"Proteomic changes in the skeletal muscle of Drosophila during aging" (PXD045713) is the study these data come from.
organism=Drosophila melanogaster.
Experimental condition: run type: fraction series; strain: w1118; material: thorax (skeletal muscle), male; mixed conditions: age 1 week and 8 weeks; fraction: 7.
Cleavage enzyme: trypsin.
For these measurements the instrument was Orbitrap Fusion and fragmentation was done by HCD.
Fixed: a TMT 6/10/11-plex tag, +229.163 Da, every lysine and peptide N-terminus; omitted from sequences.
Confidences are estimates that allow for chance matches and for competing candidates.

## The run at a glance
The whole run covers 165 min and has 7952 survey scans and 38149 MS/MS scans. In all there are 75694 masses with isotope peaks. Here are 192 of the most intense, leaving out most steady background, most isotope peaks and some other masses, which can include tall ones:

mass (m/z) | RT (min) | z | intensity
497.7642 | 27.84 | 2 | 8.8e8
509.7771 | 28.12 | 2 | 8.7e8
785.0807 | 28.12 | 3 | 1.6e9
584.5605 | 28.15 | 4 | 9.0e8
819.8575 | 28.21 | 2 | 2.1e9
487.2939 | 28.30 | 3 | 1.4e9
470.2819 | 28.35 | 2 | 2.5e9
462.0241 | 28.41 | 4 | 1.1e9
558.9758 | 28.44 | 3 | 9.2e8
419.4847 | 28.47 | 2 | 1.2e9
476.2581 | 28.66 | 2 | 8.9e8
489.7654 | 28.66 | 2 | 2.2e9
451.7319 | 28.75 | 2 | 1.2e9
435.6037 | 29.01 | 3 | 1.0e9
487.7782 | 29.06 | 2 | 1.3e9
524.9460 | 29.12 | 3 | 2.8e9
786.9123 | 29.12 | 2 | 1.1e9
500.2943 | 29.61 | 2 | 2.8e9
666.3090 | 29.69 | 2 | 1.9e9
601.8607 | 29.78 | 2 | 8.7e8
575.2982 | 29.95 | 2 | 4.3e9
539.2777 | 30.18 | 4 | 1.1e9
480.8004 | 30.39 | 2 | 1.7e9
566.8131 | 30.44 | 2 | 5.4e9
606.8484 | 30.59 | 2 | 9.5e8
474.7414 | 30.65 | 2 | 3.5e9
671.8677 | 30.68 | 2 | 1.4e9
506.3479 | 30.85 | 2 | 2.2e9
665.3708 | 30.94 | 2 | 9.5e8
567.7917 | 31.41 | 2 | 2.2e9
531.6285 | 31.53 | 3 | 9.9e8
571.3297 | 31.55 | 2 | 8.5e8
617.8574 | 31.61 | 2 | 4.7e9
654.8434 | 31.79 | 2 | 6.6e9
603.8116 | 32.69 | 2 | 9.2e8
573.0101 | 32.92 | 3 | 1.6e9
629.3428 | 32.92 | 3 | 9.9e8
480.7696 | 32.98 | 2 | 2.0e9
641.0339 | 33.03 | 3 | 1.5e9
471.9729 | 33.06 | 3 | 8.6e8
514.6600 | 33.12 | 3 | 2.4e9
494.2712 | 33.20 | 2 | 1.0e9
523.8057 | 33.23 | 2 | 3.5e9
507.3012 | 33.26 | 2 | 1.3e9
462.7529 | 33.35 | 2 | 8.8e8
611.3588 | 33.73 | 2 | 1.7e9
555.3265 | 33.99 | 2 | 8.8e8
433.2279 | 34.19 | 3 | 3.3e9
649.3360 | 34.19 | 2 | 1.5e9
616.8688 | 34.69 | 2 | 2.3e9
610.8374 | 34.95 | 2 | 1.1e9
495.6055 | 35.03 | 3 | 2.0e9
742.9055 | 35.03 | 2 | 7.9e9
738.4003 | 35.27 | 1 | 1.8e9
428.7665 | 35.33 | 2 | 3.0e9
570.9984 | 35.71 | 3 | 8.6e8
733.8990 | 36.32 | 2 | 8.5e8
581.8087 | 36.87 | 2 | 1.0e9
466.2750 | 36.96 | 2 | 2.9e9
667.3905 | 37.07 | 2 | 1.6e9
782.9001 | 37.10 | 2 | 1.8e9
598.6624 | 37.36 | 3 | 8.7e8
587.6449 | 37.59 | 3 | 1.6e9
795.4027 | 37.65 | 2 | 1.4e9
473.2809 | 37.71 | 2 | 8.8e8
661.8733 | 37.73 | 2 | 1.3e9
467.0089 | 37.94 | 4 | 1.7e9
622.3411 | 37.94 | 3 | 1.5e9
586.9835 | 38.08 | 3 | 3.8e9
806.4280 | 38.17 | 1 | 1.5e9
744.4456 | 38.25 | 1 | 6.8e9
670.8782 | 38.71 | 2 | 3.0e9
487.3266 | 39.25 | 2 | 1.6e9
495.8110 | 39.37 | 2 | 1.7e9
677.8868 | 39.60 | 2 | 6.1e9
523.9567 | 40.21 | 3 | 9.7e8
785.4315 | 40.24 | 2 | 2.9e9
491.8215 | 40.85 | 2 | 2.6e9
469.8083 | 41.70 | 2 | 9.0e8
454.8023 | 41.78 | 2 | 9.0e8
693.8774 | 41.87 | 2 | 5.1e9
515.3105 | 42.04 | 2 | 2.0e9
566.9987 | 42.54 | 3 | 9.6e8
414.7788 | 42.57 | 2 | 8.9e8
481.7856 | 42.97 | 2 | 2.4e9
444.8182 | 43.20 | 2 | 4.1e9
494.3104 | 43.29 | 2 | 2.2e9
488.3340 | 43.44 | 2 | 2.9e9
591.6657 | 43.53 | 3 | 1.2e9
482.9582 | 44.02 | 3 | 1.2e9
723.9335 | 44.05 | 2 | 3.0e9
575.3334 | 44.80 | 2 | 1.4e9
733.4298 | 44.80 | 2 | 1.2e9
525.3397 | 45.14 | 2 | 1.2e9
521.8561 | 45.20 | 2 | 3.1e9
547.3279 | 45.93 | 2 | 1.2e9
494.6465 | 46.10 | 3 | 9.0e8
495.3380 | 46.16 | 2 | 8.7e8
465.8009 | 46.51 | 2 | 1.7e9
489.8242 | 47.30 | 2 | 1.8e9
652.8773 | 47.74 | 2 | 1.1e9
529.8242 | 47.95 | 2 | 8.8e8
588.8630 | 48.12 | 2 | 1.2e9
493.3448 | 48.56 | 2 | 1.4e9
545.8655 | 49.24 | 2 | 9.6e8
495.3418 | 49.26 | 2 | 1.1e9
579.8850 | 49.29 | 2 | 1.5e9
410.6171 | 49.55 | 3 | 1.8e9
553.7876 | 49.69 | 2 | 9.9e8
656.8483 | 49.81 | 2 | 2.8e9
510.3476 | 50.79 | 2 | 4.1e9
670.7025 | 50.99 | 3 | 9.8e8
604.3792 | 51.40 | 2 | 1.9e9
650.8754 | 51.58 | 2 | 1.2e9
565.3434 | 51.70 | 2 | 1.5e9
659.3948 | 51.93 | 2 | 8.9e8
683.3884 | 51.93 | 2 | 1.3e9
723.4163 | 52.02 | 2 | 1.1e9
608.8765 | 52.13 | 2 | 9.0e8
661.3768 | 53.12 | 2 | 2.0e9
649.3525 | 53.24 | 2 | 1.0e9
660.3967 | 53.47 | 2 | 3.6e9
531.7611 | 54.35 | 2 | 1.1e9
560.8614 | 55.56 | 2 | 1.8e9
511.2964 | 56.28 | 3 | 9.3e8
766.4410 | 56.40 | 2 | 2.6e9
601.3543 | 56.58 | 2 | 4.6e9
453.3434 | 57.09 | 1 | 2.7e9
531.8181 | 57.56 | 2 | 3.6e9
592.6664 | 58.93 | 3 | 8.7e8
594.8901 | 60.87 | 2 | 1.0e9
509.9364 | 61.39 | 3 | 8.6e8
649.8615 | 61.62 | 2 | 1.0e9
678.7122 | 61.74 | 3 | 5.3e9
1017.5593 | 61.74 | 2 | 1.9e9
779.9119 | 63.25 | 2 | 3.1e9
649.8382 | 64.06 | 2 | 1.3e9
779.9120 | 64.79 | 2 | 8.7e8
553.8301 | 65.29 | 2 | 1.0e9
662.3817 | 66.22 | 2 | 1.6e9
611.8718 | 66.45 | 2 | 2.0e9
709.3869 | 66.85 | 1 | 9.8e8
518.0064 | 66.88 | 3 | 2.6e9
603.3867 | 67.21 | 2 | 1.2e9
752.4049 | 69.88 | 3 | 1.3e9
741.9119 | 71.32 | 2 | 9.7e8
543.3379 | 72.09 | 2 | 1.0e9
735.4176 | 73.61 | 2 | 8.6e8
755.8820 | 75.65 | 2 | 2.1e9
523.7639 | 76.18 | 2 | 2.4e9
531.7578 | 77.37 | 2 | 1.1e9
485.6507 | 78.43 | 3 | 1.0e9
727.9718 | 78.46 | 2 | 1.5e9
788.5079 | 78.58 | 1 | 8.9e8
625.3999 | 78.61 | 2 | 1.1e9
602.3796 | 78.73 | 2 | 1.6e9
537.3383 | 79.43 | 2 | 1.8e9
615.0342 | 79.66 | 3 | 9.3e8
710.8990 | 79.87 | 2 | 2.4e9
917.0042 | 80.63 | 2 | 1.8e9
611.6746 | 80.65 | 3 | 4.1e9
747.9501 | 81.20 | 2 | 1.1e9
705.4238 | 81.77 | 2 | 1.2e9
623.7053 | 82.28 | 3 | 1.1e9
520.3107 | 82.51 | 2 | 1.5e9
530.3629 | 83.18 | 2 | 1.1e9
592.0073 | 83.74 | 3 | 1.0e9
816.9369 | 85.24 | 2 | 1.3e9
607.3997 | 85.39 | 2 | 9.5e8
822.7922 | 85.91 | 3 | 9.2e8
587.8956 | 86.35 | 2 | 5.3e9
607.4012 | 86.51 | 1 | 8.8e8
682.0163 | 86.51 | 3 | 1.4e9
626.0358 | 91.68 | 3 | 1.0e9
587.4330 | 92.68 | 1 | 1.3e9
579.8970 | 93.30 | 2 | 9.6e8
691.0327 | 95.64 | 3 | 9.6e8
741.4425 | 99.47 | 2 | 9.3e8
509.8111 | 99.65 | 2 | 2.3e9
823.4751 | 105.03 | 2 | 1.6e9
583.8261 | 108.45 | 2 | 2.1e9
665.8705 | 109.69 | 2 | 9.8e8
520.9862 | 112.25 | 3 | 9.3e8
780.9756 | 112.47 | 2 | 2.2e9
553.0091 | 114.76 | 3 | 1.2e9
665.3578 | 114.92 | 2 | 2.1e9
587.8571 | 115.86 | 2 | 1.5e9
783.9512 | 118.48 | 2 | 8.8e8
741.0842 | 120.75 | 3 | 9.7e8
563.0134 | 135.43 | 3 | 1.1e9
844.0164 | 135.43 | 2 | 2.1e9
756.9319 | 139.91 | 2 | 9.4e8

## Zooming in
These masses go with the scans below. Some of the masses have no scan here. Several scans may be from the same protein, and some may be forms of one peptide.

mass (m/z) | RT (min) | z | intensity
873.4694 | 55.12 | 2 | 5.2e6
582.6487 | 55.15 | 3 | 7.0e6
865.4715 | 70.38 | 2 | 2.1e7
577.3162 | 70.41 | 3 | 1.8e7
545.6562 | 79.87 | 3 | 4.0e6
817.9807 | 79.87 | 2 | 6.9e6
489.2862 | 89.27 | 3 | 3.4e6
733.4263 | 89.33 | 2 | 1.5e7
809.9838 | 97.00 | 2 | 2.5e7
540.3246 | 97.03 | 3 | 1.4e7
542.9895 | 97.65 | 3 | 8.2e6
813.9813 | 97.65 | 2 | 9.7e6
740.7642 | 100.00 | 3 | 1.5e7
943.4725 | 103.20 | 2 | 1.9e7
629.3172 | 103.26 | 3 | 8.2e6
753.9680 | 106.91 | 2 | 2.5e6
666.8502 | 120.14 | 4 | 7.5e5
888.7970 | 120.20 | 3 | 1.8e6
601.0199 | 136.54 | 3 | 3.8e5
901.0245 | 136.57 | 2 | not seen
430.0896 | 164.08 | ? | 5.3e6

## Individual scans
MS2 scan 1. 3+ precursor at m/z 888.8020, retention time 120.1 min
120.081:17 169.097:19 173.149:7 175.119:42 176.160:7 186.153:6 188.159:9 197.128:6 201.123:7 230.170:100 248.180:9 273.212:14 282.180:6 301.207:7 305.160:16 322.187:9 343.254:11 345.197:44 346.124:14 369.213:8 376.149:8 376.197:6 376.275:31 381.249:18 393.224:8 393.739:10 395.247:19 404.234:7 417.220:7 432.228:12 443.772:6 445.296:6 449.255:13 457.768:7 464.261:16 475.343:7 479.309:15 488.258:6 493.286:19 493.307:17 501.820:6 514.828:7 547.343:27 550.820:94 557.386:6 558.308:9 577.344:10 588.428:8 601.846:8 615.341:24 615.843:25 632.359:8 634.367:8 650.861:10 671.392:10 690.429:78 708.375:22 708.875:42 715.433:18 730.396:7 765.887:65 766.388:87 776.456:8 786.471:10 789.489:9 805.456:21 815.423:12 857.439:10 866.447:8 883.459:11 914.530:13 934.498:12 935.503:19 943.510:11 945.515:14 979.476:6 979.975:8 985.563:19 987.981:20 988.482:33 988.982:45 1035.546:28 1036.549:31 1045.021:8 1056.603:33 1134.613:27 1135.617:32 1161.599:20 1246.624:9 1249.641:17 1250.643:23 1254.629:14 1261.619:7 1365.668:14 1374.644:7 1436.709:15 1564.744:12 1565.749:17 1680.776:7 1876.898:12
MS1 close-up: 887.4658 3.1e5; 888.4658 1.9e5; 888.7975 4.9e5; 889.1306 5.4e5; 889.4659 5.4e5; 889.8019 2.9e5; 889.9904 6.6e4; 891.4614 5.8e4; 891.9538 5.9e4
Possible peptides:
- DSKPVDEADDVTEDLIAAFR - 0.90
Source protein: Calcium-binding protein E63-1 (Eip63F-1, P48593)
Explained peaks:
cleaved tag 230.170
b6++ 550.820
b10++ isotope 766.388
y6 690.429
b10++ 765.887
b14++ 2nd isotope 988.982
b1 345.197
y1 175.119
b14++ isotope 988.482
y10 isotope 1135.617
y9 isotope 1036.549
y9 1035.546
y10 1134.613
b7++ isotope 615.843
b7++ 615.341
y11 isotope 1250.643
b9++ 708.375
y7 805.456
b14++ 987.981
b3++ 395.247
y11 1249.641
immonium F 120.081
y14 isotope 1565.749
b5++ 493.307
y4 464.261
y2-NH3 305.160
int(TED) 346.124
b2 432.228
b11++ 815.423
y14 1564.744
y8 934.498
y5 577.344
b12-NH3++ 857.439
b8++ 650.861
y2 322.187
b3 789.489
y3 393.224
a2 404.234
y3-NH3 376.197
b4++ 443.772

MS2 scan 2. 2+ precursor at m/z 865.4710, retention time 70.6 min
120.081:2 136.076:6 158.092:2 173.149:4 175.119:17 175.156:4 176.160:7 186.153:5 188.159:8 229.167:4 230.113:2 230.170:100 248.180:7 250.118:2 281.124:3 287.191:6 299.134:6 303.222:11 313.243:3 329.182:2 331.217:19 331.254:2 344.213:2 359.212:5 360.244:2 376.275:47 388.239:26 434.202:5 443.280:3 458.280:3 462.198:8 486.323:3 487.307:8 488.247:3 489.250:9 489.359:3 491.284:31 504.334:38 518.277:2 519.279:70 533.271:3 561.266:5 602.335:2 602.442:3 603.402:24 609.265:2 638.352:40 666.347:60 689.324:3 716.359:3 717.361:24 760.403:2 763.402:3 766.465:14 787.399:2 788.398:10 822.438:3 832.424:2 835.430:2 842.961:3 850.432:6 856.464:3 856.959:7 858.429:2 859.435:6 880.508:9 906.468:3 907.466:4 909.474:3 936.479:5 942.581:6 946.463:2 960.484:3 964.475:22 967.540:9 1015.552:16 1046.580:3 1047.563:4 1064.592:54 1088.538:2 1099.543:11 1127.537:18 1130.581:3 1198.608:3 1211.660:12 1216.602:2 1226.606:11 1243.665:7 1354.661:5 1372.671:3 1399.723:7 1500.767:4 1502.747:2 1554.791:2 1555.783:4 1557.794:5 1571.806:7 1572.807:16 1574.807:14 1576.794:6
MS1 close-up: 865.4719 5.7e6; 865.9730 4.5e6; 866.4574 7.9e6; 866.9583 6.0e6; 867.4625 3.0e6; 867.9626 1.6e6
Possible peptides:
- TGMFPSNYVQK - 0.99
Source protein: Dynamin associated protein 160, isoform D (Dap160, M9ND00)
Explained peaks:
cleaved tag 230.170
b3 519.279
b4 666.347
y7 1064.592
y1 376.275
a4 638.352
y2 504.334
a3 491.284
b2 388.239
y3 603.402
b7 964.475
b1 331.217
b8 1127.537
y4 766.465
y8 1211.660
a8 1099.543
a1 303.222
b9 1226.606
y6 967.540
y5 880.508
int(PSNY) 462.198
y2-NH3 487.307
precursor-NH3++ 856.959
y10 1399.723
b6 850.432
immonium Y 136.076
int(PSN) 299.134
int(PSNYV) 561.266
a7 936.479
b10 1354.661
y7-NH3 1047.563
y2-H2O 486.323
int(PSN-H2O) 281.124
int(PSNYVQ) 689.324
a9 1198.608
b5 763.402
precursor-H2O++ 856.464
a6 822.438
y7-H2O 1046.580
b7-H2O 946.463
a2 360.244
b6-H2O 832.424
immonium F 120.081

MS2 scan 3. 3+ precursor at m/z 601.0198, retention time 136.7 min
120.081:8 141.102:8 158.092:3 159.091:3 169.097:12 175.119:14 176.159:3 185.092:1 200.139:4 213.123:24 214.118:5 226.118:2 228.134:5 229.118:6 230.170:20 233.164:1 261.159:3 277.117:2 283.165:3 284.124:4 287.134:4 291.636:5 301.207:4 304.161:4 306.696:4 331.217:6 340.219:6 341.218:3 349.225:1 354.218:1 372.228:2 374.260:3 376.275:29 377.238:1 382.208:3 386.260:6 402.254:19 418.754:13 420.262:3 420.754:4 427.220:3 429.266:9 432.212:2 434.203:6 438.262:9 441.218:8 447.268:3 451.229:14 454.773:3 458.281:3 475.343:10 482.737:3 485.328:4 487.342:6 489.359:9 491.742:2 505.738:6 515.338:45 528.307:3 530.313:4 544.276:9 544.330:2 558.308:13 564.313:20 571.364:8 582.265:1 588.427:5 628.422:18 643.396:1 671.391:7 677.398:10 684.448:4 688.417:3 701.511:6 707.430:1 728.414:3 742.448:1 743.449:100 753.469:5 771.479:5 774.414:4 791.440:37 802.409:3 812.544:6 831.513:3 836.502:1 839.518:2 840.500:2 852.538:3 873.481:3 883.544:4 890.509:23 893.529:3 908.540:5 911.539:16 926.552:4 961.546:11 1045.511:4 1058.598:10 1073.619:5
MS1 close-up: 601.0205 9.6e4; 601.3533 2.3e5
Possible peptides:
- TALLDPAVNLLFER - 0.99
Source protein: Pre-mRNA-splicing regulator female-lethal(2)D (fl(2)d, Q9Y091)
Explained peaks:
b5 743.449
b3 515.338
y6 791.440
y7 890.509
y4 564.313
cleaved tag 230.170
b2 402.254
b4 628.422
b7 911.539
y3 451.229
y1 175.119
int(PA) 169.097
y8 961.546
y5 677.398
y9 1058.598
int(PA-CO) 141.102
immonium F 120.081
b1 331.217
y3-NH3 434.203
int(LD) 229.118
a3 487.342
int(VN) 214.118
int(NL) 228.134
int(NL-CO) 200.139
y6-NH3 774.414
y2 304.161
int(DPA) 284.124
y2-NH3 287.134
a7 883.544
int(PAVN) 382.208
int(NLL) 341.218
y7-NH3 873.481
b7-H2O 893.529
int(LF) 261.159
a2 374.260
y1-NH3 158.092
y3++ 226.118
int(FE) 277.117
b6 840.500
int(LF-CO) 233.164

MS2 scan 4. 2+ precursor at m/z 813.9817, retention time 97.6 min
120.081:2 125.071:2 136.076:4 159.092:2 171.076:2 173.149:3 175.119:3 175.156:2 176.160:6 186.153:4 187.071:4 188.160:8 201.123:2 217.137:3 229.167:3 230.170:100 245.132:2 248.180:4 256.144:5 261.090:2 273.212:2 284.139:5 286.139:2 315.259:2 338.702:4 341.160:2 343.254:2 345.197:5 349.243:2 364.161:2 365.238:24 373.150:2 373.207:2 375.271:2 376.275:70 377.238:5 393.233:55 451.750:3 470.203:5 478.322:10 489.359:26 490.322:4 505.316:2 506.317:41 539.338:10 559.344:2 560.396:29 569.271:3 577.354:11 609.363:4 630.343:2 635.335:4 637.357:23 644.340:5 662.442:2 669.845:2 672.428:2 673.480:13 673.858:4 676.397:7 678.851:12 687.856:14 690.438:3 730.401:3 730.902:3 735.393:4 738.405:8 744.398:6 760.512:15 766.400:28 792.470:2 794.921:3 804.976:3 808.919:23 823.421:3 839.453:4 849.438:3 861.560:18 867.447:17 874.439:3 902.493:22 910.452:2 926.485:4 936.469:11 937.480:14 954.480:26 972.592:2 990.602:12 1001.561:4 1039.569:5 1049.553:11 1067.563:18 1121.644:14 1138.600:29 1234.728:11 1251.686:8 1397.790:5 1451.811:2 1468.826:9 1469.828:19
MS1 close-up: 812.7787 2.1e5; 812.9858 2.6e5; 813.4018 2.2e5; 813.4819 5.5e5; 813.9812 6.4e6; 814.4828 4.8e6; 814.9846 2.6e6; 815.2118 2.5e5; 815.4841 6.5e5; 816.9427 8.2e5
Possible peptides:
- YLMETSLAIK - 0.99
Source protein: Glutathione synthetase (Gss2, Q86B44)
Explained peaks:
cleaved tag 230.170
y1 376.275
b1 393.233
b2 506.317
y3 560.396
b8 1138.600
b4 766.400
b6 954.480
y2 489.359
a1 365.238
b3 637.357
y6 861.560
b7 1067.563
b5 867.447
y5 760.512
y8 1121.644
y4 673.480
y7 990.602
b7-H2O 1049.553
b6-H2O 936.469
y9 1234.728
a2 478.322
b9 1251.686
a4 738.405
a7 1039.569
immonium Y 136.076
a6 926.485
a3 609.363
a5 839.453
precursor-H2O++ 804.976
b5-H2O 849.438
int(LM-CO) 217.137
int(SL) 201.123
y7-H2O 972.592
int(ME) 261.090
int(TSLA) 373.207
int(LM) 245.132

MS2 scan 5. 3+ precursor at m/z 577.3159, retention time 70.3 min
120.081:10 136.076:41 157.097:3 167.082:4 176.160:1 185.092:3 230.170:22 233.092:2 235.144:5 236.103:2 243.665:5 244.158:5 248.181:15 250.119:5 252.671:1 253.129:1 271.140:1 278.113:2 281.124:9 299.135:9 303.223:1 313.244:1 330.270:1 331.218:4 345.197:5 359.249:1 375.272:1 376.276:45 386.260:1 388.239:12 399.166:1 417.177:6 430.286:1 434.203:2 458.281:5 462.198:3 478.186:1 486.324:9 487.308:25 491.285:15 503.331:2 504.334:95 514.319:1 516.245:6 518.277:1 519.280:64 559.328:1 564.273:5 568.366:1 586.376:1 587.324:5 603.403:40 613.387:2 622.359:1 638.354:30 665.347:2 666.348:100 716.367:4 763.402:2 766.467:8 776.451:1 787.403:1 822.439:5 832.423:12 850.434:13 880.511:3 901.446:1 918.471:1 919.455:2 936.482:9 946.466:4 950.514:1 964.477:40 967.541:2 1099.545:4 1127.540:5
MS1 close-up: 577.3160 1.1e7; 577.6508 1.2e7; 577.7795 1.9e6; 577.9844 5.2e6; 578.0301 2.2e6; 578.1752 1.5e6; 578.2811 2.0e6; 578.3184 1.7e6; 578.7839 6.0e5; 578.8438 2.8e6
The same neutral mass as scan 2, in a different charge state and at about the same time. Recurring here: that scan's b7, b8, y1, y2, y3, y4, y5 and y6.
Possible peptides:
- TGMFPSNYVQK - 0.99
Source protein: Dynamin associated protein 160, isoform D (Dap160, M9ND00)
Explained peaks:
b4 666.348
y2 504.334
b3 519.280
y1 376.276
immonium Y 136.076
y3 603.403
b7 964.477
a4 638.354
y2-NH3 487.308
cleaved tag 230.170
a3 491.285
b6 850.434
b6-H2O 832.423
b2 388.239
immonium F 120.081
y2-H2O 486.324
int(PSN) 299.135
a7 936.482
int(PSN-H2O) 281.124
y4 766.467
int(NY-CO) 250.119
y2-NH3++ 244.158
b8 1127.540
a6 822.439
b7-H2O 946.466
a8 1099.545
b1 331.218
int(PS-H2O) 167.082
y5 880.511
int(PS) 185.092
int(PSNY) 462.198
int(PS-CO) 157.097
y6 967.541
int(NY) 278.113
b5 763.402
y2++ 252.671
a1 303.223
y3-NH3 586.376
y6-NH3 950.514
y1-NH3 359.249

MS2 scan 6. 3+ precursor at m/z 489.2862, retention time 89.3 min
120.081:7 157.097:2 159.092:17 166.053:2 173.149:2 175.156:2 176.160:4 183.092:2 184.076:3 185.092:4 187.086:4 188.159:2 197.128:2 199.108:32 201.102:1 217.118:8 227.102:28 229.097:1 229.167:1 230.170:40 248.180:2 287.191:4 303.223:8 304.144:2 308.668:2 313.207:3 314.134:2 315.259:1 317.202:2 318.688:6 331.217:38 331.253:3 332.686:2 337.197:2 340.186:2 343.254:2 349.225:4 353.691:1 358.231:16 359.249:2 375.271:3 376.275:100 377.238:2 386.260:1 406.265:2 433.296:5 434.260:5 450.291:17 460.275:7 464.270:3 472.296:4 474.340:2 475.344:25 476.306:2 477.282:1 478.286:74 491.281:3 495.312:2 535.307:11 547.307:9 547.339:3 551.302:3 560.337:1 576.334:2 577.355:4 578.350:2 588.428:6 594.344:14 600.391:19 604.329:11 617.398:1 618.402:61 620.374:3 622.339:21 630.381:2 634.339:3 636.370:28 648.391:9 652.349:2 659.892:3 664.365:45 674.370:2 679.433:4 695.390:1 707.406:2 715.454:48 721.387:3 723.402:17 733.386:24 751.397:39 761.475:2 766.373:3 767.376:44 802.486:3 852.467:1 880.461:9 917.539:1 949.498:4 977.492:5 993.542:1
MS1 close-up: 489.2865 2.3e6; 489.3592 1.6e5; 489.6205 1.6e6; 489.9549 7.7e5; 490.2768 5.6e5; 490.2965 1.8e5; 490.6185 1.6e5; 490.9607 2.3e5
Possible peptides:
- TFWSPELK - 0.99
Source protein: Bruchpilot, isoform N (brp, A0ACD4DAP6)
Explained peaks:
y1 376.275
b2 478.286
y3 618.402
y4 715.454
b3 664.365
cleaved tag 230.170
b4 751.397
b1 331.217
int(PE-CO) 199.108
int(PE) 227.102
a3 636.370
b4-H2O 733.386
y3-H2O 600.391
immonium W 159.092
a2 450.291
a4 723.402
y4++ 358.231
a1 303.223
b2-H2O 460.275
immonium F 120.081
b6 977.492
y4-H2O++ 349.225
a6 949.498
int(SP) 185.092
y5 802.486
int(SP-CO) 157.097
int(SPE) 314.134
int(PEL) 340.186
y1-NH3 359.249

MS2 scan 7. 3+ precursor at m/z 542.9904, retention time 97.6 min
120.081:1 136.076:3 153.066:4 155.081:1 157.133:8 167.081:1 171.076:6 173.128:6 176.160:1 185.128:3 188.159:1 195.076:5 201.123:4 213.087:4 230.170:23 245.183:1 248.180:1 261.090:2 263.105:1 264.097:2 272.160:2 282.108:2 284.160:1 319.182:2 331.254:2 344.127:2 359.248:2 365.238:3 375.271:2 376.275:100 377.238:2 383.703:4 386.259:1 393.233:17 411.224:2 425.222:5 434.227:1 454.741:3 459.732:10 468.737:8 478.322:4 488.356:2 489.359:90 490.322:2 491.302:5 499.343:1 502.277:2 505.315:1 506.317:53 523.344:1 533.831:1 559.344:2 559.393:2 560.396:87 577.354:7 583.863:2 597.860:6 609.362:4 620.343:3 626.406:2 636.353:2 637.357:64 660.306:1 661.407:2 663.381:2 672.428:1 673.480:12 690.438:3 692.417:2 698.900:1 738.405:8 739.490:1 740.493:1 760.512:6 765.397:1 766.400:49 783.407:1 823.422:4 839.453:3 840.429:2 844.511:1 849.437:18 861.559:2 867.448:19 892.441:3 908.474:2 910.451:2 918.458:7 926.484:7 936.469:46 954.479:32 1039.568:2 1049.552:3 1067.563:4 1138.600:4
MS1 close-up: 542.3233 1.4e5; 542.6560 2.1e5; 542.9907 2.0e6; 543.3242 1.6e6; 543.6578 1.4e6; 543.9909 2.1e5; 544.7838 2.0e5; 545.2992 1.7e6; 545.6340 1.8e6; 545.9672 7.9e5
Same neutral mass as scan 4, at another charge and at about the same time. The peaks in common include that scan's b7, b8, y1, y2, y3, y4, y5 and y6.
Possible peptides:
- YLMETSLAIK - 0.99
Source protein: Glutathione synthetase (Gss2, Q86B44)
Explained peaks:
y1 376.275
y2 489.359
y3 560.396
b3 637.357
b2 506.317
b4 766.400
b6-H2O 936.469
b6 954.479
cleaved tag 230.170
b5 867.448
b5-H2O 849.437
b1 393.233
y4 673.480
a4 738.405
int(LA-CO) 157.133
a6 926.484
int(SL-CO) 173.128
y5 760.512
a2 478.322
b8 1138.600
a3 609.362
b7 1067.563
int(SL) 201.123
b7-H2O 1049.552
a5 839.453
int(LA) 185.128
a1 365.238
immonium Y 136.076
int(ME) 261.090
y1-NH3 359.248
y6 861.559
int(SLA) 272.160
a7 1039.568
y2++ 245.183

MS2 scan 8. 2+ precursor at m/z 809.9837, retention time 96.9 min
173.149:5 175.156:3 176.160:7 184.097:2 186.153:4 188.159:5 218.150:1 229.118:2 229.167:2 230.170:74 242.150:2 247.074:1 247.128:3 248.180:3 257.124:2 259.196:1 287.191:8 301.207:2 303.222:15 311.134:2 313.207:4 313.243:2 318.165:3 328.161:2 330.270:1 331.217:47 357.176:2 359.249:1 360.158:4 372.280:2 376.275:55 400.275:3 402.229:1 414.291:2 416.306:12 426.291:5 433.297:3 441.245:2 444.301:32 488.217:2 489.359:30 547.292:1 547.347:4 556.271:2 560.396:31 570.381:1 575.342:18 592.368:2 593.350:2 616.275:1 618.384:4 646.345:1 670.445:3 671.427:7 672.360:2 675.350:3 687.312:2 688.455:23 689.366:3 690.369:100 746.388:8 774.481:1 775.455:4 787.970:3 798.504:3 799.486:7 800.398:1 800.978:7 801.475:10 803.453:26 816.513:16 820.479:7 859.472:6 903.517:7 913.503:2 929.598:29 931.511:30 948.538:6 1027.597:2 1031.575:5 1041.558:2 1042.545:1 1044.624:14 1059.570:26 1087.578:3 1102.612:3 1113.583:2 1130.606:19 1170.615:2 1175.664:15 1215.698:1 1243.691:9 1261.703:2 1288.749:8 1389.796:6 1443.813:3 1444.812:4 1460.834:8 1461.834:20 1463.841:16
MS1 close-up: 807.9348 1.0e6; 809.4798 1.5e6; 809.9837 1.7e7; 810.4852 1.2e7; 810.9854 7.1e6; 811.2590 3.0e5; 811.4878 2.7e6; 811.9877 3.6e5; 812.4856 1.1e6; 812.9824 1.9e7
Possible peptides:
- TIMDLQQALK - 0.99
Source protein: Bruchpilot, isoform N (brp, A0ACD4DAP6)
Explained peaks:
b4 690.369
cleaved tag 230.170
y1 376.275
b1 331.217
b2 444.301
y3 560.396
b6 931.511
y2 489.359
y6 929.598
b5 803.453
b7 1059.570
y4 688.455
b8 1130.606
b3 575.342
y5 816.513
y8 1175.664
a1 303.222
y7 1044.624
a2 416.306
precursor-NH3++ 801.475
b9 1243.691
y9 1288.749
y5-NH3 799.486
y4-NH3 671.427
precursor-H2O++ 800.978
a6 903.517
a7 1031.575
b2-H2O 426.291
a5 775.455
int(IMD) 360.158
a3 547.347
y4-H2O 670.445
a8 1102.612
int(QQ) 257.124
int(LQQA) 441.245
int(DLQ) 357.176
b4-H2O 672.360
y7-NH3 1027.597
int(DL) 229.118
int(MDLQ) 488.217
b7-H2O 1041.558
int(LQ) 242.150
b8-NH3 1113.583
b6-H2O 913.503
int(QQA) 328.161
y1-NH3 359.249
b7-NH3 1042.545
int(MD) 247.074
a9 1215.698

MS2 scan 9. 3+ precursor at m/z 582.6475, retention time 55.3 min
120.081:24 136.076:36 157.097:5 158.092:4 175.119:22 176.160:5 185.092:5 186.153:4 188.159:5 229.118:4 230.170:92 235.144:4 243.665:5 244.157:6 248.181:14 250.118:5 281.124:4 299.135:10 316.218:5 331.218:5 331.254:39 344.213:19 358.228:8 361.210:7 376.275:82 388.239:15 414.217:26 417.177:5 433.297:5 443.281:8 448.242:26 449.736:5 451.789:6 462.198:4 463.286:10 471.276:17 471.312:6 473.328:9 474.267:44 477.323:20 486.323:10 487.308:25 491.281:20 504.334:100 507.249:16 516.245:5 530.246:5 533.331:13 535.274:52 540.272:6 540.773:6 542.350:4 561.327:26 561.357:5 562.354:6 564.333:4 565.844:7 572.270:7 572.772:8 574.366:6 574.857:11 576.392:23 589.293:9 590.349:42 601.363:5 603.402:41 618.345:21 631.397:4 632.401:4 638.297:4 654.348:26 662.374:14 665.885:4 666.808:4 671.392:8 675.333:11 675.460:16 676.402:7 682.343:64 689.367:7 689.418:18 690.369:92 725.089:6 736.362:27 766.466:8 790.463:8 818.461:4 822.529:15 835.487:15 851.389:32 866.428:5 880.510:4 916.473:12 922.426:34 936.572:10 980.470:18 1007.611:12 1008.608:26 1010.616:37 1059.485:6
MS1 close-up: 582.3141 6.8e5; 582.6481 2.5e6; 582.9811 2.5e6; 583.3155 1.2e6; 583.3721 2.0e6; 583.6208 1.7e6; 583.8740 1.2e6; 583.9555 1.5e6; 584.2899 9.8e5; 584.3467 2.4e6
Compared with scan 2, the neutral mass is about 15.99 Da heavier. Recurring here: scan 2's b1, b2, y1, y2, y3, y4 and y5. Moved by the same mass: scan 2's b3 to 535.274, b4 to 682.343, b6 to 866.428, b7 to 980.470.
Possible peptides:
- TGM[Oxidation]FPSNYVQK - 0.99
Source protein: Dynamin associated protein 160, isoform D (Dap160, M9ND00)
Explained peaks:
y2 504.334
cleaved tag 230.170
y1 376.275
b4 682.343
b3 535.274
y3 603.402
immonium Y 136.076
a4 654.348
y2-NH3 487.308
immonium F 120.081
b4-CH4SO 618.345
b7 980.470
b3-CH4SO 471.276
b2 388.239
b7-CH4SO 916.473
int(PSN) 299.135
y2-H2O 486.323
y4 766.466
y2-NH3++ 244.157
b6 866.428
b1 331.218
int(PSN-H2O) 281.124
y5 880.510
int(PSNY) 462.198

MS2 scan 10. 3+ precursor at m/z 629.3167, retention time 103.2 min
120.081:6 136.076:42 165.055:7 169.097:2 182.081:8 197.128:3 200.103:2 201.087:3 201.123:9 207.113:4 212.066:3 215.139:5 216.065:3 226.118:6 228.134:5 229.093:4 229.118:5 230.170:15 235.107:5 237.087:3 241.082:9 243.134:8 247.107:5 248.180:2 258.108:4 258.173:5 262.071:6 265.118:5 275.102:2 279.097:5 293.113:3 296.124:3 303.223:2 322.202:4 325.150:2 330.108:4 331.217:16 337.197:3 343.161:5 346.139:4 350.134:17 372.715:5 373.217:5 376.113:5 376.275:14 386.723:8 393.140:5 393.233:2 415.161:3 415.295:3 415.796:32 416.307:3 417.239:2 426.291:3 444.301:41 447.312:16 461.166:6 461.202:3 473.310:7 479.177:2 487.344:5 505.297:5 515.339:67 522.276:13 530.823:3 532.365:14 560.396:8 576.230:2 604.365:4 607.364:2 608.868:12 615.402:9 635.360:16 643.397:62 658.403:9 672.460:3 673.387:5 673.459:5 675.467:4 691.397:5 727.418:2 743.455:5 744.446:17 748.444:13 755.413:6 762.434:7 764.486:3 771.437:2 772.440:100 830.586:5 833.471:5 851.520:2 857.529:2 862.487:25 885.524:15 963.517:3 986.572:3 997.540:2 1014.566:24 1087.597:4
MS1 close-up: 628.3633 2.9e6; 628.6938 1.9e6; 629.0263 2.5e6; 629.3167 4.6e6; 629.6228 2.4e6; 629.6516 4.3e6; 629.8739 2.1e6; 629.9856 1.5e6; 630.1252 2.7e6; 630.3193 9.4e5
Possible peptides:
- TIAQELEYADLNNY - 0.99
Source protein: MIP08601p (Tm1-RA, C1C3D3)
Explained peaks:
b5 772.440
b3 515.339
b4 643.397
immonium Y 136.076
b2 444.301
b7 1014.566
a5 744.446
int(YAD) 350.134
b1 331.217
b6 885.524
cleaved tag 230.170
a4 615.402
int(DL-CO) 201.123
y1 182.081
int(EL) 243.134
b5-NH3 755.413
int(EL-CO) 215.139
int(DL) 229.118
int(YA) 235.107
int(LN) 228.134
int(DLN) 343.161
a3 487.344
y2-NH3 279.097
int(EY-CO) 265.118
y3-NH3 393.140
int(NN) 229.093
int(QE) 258.108
int(YA-CO) 207.113
y2 296.124
a7 986.572
a2 416.307
b2-H2O 426.291
int(EY) 293.113
int(AQ) 200.103
int(EYAD) 479.177
a1 303.223
int(EY-H2O) 275.102
a6 857.529
b7-NH3 997.540

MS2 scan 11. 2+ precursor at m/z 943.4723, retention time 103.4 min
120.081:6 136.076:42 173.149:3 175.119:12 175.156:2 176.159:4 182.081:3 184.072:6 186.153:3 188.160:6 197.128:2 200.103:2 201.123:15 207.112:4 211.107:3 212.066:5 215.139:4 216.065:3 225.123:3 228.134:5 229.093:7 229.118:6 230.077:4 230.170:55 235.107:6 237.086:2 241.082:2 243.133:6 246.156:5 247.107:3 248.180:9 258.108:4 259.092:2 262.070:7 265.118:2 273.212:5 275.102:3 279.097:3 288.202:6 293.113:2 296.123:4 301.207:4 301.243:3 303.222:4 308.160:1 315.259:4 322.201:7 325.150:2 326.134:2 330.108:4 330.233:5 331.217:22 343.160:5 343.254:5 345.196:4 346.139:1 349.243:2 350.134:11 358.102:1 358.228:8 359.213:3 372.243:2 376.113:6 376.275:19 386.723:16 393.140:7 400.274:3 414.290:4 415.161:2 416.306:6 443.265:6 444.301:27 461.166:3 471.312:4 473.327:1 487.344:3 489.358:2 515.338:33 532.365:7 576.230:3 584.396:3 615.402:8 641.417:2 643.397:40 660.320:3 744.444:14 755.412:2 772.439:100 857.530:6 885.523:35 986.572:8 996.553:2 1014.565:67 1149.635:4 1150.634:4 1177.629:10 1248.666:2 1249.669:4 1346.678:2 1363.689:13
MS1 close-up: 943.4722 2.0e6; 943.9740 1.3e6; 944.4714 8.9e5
Same neutral mass as scan 10, in a different charge state and at about the same time. Shared peaks include that scan's b2, b3, b4, b5, b6, b7, y1 and y2.
Possible peptides:
- TIAQELEYADLNNY - 0.99
Source protein: MIP08601p (Tm1-RA, C1C3D3)
Explained peaks:
b5 772.439
b7 1014.565
cleaved tag 230.170
immonium Y 136.076
b4 643.397
b6 885.523
b3 515.338
b2 444.301
b1 331.217
int(DL-CO) 201.123
a5 744.444
b10 1363.689
int(YAD) 350.134
b8 1177.629
a7 986.572
a4 615.402
int(NN) 229.093
y3-NH3 393.140
int(EL) 243.133
a6 857.530
a2 416.306
int(DL) 229.118
int(YA) 235.107
int(DLN) 343.160
int(LN) 228.134
y2 296.123
a8 isotope 1150.634
int(YA-CO) 207.112
a1 303.222
int(EL-CO) 215.139
int(QE) 258.108
a8 1149.635
y2-NH3 279.097
y1 182.081
a3 487.344
int(EY-H2O) 275.102
int(EL-H2O) 225.123
int(EY) 293.113
b7-H2O 996.553
b5-NH3 755.412
int(EY-CO) 265.118
b9 1248.666
int(AQ) 200.103

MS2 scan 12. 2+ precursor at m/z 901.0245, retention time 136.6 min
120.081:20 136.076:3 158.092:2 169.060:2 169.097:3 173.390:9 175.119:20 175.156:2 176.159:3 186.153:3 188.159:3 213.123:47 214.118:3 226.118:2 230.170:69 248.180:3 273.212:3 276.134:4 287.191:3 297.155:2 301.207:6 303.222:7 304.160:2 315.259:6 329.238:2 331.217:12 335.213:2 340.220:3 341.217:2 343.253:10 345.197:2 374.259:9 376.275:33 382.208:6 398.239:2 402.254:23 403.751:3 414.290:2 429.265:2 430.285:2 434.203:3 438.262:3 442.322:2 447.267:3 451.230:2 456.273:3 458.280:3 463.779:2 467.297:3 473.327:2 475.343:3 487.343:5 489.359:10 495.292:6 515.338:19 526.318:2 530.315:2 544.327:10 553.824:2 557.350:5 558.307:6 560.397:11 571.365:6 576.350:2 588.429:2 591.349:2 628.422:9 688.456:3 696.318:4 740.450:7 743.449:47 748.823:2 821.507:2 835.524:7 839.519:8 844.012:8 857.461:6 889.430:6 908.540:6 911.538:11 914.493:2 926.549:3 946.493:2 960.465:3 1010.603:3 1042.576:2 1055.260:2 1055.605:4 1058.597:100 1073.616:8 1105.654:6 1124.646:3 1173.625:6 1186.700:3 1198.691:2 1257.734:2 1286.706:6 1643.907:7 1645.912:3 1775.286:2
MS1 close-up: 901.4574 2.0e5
Same neutral mass as scan 3, at another charge and at about the same time. Recurring here: that scan's b3, b4, b5, b7, y1, y2, y3 and y9.
Possible peptides:
- TALLDPAVNLLFER - 0.99
Source protein: Pre-mRNA-splicing regulator female-lethal(2)D (fl(2)d, Q9Y091)
Explained peaks:
y9 1058.597
cleaved tag 230.170
b5 743.449
b2 402.254
immonium F 120.081
y1 175.119
b3 515.338
b1 331.217
b7 911.538
a2 374.259
b4 628.422
a1 303.222
int(PAVN) 382.208
int(PAVNL) 495.292
y11 1286.706
y10 1173.625
a3 487.343
b9 1124.646
int(PA) 169.097
b8 1010.603
int(VN) 214.118
y3-NH3 434.203
y3 451.230
y1-NH3 158.092
int(NLL) 341.217
y2 304.160
int(AVNL) 398.239

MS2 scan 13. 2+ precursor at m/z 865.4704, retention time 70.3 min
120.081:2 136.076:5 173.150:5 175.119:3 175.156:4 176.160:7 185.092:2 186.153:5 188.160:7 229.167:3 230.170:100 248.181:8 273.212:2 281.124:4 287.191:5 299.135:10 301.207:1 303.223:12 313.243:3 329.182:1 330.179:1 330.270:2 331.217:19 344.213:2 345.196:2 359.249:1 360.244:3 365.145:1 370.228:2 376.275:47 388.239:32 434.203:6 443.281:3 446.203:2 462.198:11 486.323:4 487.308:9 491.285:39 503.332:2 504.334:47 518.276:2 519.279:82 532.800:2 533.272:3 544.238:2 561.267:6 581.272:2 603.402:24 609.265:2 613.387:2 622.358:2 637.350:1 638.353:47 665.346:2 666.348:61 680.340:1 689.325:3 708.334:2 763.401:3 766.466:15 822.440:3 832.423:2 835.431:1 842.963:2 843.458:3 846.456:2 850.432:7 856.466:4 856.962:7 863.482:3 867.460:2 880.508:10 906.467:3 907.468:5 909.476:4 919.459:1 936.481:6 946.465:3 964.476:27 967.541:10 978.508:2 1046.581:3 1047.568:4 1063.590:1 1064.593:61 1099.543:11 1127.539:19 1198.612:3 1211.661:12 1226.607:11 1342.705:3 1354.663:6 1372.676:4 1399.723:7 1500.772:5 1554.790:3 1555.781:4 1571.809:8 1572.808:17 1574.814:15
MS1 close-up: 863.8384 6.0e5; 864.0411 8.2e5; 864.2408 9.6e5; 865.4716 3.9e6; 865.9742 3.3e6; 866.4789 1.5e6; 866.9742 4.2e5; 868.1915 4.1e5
Same neutral mass as scan 5, at another charge and at about the same time. The peaks in common include scan 5's b7, b8, y1, y2, y3, y4, y5 and y6.
Possible peptides:
- TGMFPSNYVQK - 0.99
Source protein: Dynamin associated protein 160, isoform D (Dap160, M9ND00)
Explained peaks:
cleaved tag 230.170
b3 519.279
y7 1064.593
b4 666.348
y2 504.334
y1 376.275
a4 638.353
a3 491.285
b2 388.239
b7 964.476
y3 603.402
b8 1127.539
b1 331.217
y4 766.466
y8 1211.661
a1 303.223
b9 1226.607
a8 1099.543
int(PSNY) 462.198
y5 880.508
y6 967.541
int(PSN) 299.135
y2-NH3 487.308
y10 1399.723
b6 850.432
precursor-NH3++ 856.962
int(PSNYV) 561.267
a7 936.481
b10 1354.663
immonium Y 136.076
y7-NH3 1047.568
precursor-H2O++ 856.466
y2-H2O 486.323
int(PSN-H2O) 281.124
int(PSNYVQ) 689.325
a9 1198.612
b5 763.401
b7-H2O 946.465
a6 822.440
a2 360.244
y7-H2O 1046.581
y5-NH3 863.482
y9 1342.705
b6-H2O 832.423
immonium F 120.081
b2-H2O 370.228
int(FPSN) 446.203
y7++ 532.800
int(PS) 185.092
int(SNY) 365.145
y1-NH3 359.249

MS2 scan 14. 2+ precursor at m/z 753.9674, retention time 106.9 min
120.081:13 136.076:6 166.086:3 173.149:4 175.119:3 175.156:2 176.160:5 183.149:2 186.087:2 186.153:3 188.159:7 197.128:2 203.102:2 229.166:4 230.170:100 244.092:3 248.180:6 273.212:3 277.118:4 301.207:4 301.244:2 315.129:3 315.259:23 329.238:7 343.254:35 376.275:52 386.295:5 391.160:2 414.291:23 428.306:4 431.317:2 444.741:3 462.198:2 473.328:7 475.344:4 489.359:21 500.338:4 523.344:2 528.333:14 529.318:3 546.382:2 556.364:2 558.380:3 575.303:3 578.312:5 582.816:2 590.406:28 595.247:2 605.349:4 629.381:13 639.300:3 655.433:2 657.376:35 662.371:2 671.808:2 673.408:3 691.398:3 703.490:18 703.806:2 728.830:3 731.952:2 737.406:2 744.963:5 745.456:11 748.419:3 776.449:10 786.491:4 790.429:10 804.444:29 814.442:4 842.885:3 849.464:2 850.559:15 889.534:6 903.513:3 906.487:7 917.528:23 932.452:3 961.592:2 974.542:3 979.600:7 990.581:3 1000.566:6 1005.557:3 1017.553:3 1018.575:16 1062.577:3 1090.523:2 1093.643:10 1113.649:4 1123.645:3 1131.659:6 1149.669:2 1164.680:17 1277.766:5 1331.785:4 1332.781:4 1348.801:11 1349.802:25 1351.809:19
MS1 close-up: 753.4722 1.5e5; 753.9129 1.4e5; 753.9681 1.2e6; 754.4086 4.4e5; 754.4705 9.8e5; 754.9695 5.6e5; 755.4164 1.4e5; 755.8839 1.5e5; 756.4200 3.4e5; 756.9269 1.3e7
Possible peptides:
- LANEFLTLK - 0.99
Source protein: GH02426p (CG33111, Q7YTY2)
Explained peaks:
cleaved tag 230.170
y1 376.275
b1 343.254
b4 657.376
b5 804.444
y3 590.406
a1 315.259
b6 917.528
b2 414.291
y2 489.359
y4 703.490
y8 1164.680
b7 1018.575
y5 850.559
b3 528.333
a4 629.381
immonium F 120.081
precursor-NH3++ 745.456
a5 776.449
y7 1093.643
y6 979.600
b7-H2O 1000.566
b8 1131.659
a6 889.534
a2 386.295
precursor-H2O++ 744.963
b8-H2O 1113.649
int(EF) 277.118
a3 500.338
a7 990.581
int(NE) 244.092
int(ANE) 315.129
int(AN) 186.087
int(NEF) 391.160
y6-H2O 961.592
int(ANEF) 462.198

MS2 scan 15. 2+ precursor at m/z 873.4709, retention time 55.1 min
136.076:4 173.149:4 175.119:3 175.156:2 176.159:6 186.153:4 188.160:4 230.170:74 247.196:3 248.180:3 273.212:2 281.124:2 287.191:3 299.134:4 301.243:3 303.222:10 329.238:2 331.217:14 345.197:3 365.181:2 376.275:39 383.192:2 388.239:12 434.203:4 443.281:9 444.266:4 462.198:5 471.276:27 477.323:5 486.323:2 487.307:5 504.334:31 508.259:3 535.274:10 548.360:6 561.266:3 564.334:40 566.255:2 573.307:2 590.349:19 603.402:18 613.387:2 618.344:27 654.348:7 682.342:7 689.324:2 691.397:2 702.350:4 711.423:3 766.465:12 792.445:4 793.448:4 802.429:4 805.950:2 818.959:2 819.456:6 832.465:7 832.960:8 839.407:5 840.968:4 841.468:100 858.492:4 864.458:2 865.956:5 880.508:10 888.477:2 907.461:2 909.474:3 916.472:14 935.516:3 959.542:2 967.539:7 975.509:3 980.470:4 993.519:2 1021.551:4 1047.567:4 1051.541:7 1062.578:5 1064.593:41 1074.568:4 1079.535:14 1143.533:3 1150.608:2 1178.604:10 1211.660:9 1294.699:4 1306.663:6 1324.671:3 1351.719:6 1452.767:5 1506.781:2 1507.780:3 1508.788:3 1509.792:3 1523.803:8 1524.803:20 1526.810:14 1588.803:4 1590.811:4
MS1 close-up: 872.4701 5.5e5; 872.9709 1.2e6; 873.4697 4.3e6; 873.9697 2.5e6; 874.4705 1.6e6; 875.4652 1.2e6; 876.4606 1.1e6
Same neutral mass as scan 9, in a different charge state and at about the same time. Shared peaks include scan 9's b3, b4, b7, y1, y2, y3, y4 and y5.
Possible peptides:
- TGM[Oxidation]FPSNYVQK - 0.99
Source protein: Dynamin associated protein 160, isoform D (Dap160, M9ND00)
Explained peaks:
precursor-CH4SO++ 841.468
cleaved tag 230.170
y7 1064.593
y1 376.275
y2 504.334
b4-CH4SO 618.344
b3-CH4SO 471.276
y3 603.402
b8-CH4SO 1079.535
b1 331.217
b7-CH4SO 916.472
b2 388.239
y4 766.465
b9-CH4SO 1178.604
b3 535.274
a1 303.222
y5 880.508
y8 1211.660
a4 654.348
b4 682.342
y6 967.539
y10-CH4SO 1351.719
b10-CH4SO 1306.663
y2-NH3 487.307
int(PSNY) 462.198
b7 980.470
y7-NH3 1047.567
b6-CH4SO 802.429
int(PSN) 299.134
y9-CH4SO 1294.699
immonium Y 136.076
int(PSNYV) 561.266
b8 1143.533
int(PSN-H2O) 281.124
y2-H2O 486.323
precursor-H2O++ 864.458
int(PSNYVQ) 689.324

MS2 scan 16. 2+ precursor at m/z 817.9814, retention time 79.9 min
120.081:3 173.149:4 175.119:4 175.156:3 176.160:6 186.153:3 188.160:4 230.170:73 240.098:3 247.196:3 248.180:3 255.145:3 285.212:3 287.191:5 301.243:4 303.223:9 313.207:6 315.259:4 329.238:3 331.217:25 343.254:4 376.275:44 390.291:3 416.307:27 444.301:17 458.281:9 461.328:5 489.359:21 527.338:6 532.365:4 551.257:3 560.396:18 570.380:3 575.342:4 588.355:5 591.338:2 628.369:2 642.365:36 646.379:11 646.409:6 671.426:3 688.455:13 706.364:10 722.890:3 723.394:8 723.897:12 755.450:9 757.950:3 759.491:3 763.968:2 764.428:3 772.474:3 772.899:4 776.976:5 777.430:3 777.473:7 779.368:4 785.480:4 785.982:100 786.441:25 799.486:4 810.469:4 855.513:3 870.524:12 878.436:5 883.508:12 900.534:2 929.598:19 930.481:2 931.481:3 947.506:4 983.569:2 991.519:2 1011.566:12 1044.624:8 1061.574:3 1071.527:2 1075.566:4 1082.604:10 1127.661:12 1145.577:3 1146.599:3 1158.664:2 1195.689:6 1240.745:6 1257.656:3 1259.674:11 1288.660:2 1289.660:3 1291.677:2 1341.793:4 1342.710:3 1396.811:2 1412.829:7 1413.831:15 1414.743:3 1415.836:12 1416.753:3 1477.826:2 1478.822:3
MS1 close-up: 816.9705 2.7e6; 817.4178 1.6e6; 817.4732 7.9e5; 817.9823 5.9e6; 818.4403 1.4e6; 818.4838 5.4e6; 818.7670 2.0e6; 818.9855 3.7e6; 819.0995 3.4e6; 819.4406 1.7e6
Compared with scan 8, this peptide measures about 16.00 Da heavier. Recurring here: that scan's b1, b2, y1, y2, y3, y4, y6 and y7. Moved by the same mass: that scan's b3 to 591.338, b4 to 706.364, b6 to 947.506, b7 to 1075.566, b8 to 1146.599.
Possible peptides:
- TIM[Oxidation]DLQQALK - 0.99
Source protein: Bruchpilot, isoform N (brp, A0ACD4DAP6)
Explained peaks:
precursor-CH4SO++ 785.982
cleaved tag 230.170
y1 376.275
b4-CH4SO 642.365
a2 416.307
b1 331.217
y2 489.359
y6 929.598
y3 560.396
b2 444.301
y4 688.455
b6-CH4SO 883.508
y8-CH4SO 1127.661
b7-CH4SO 1011.566
b9 1259.674
b8-CH4SO 1082.604
b4 706.364
a1 303.223
b5-CH4SO 755.450
y7 1044.624
b9-CH4SO 1195.689
b3-CH4SO 527.338
y9-CH4SO 1240.745
y5-NH3 799.486
b6 947.506
b7 1075.566
y4-NH3 671.426
b8 1146.599
b3 591.338
b6-NH3 930.481

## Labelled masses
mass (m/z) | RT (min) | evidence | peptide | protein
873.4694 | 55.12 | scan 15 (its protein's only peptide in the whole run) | TGM[Oxidation]FPSNYVQK | Dap160 (rests on one peptide)
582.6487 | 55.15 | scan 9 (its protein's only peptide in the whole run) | TGM[Oxidation]FPSNYVQK | Dap160 (rests on one peptide)
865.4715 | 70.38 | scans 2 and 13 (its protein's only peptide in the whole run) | TGMFPSNYVQK | Dap160 (rests on one peptide)
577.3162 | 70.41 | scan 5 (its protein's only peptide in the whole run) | TGMFPSNYVQK | Dap160 (rests on one peptide)
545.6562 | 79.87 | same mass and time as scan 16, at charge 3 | TIM[Oxidation]DLQQALK | brp
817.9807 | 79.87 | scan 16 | TIM[Oxidation]DLQQALK | brp
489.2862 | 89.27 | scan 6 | TFWSPELK | brp
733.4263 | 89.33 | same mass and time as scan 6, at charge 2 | TFWSPELK | brp
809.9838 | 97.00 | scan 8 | TIMDLQQALK | brp
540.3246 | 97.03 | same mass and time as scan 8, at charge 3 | TIMDLQQALK | brp
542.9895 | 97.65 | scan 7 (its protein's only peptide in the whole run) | YLMETSLAIK | Gss2 (rests on one peptide)
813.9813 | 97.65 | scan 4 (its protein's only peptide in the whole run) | YLMETSLAIK | Gss2 (rests on one peptide)
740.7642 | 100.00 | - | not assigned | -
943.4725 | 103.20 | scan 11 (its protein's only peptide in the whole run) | TIAQELEYADLNNY | Tm1-RA (rests on one peptide)
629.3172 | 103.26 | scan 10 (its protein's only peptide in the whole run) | TIAQELEYADLNNY | Tm1-RA (rests on one peptide)
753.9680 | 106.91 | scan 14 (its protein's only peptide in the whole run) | LANEFLTLK | GH02426p (Q7YTY2) (rests on one peptide)
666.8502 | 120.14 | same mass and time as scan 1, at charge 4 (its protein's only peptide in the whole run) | DSKPVDEADDVTEDLIAAFR | Eip63F-1 (rests on one peptide)
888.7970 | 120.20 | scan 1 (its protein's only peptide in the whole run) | DSKPVDEADDVTEDLIAAFR | Eip63F-1 (rests on one peptide)
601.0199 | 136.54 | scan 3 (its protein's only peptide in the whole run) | TALLDPAVNLLFER | fl(2)d (rests on one peptide)
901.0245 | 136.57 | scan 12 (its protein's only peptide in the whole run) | TALLDPAVNLLFER | fl(2)d (rests on one peptide)
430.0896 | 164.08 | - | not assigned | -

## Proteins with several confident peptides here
- Scans 6, 8 and 16: 2 peptides of Bruchpilot, isoform N (brp, A0ACD4DAP6). These scans cover residues 194-201 and 2205-2214 of its 2243 residues.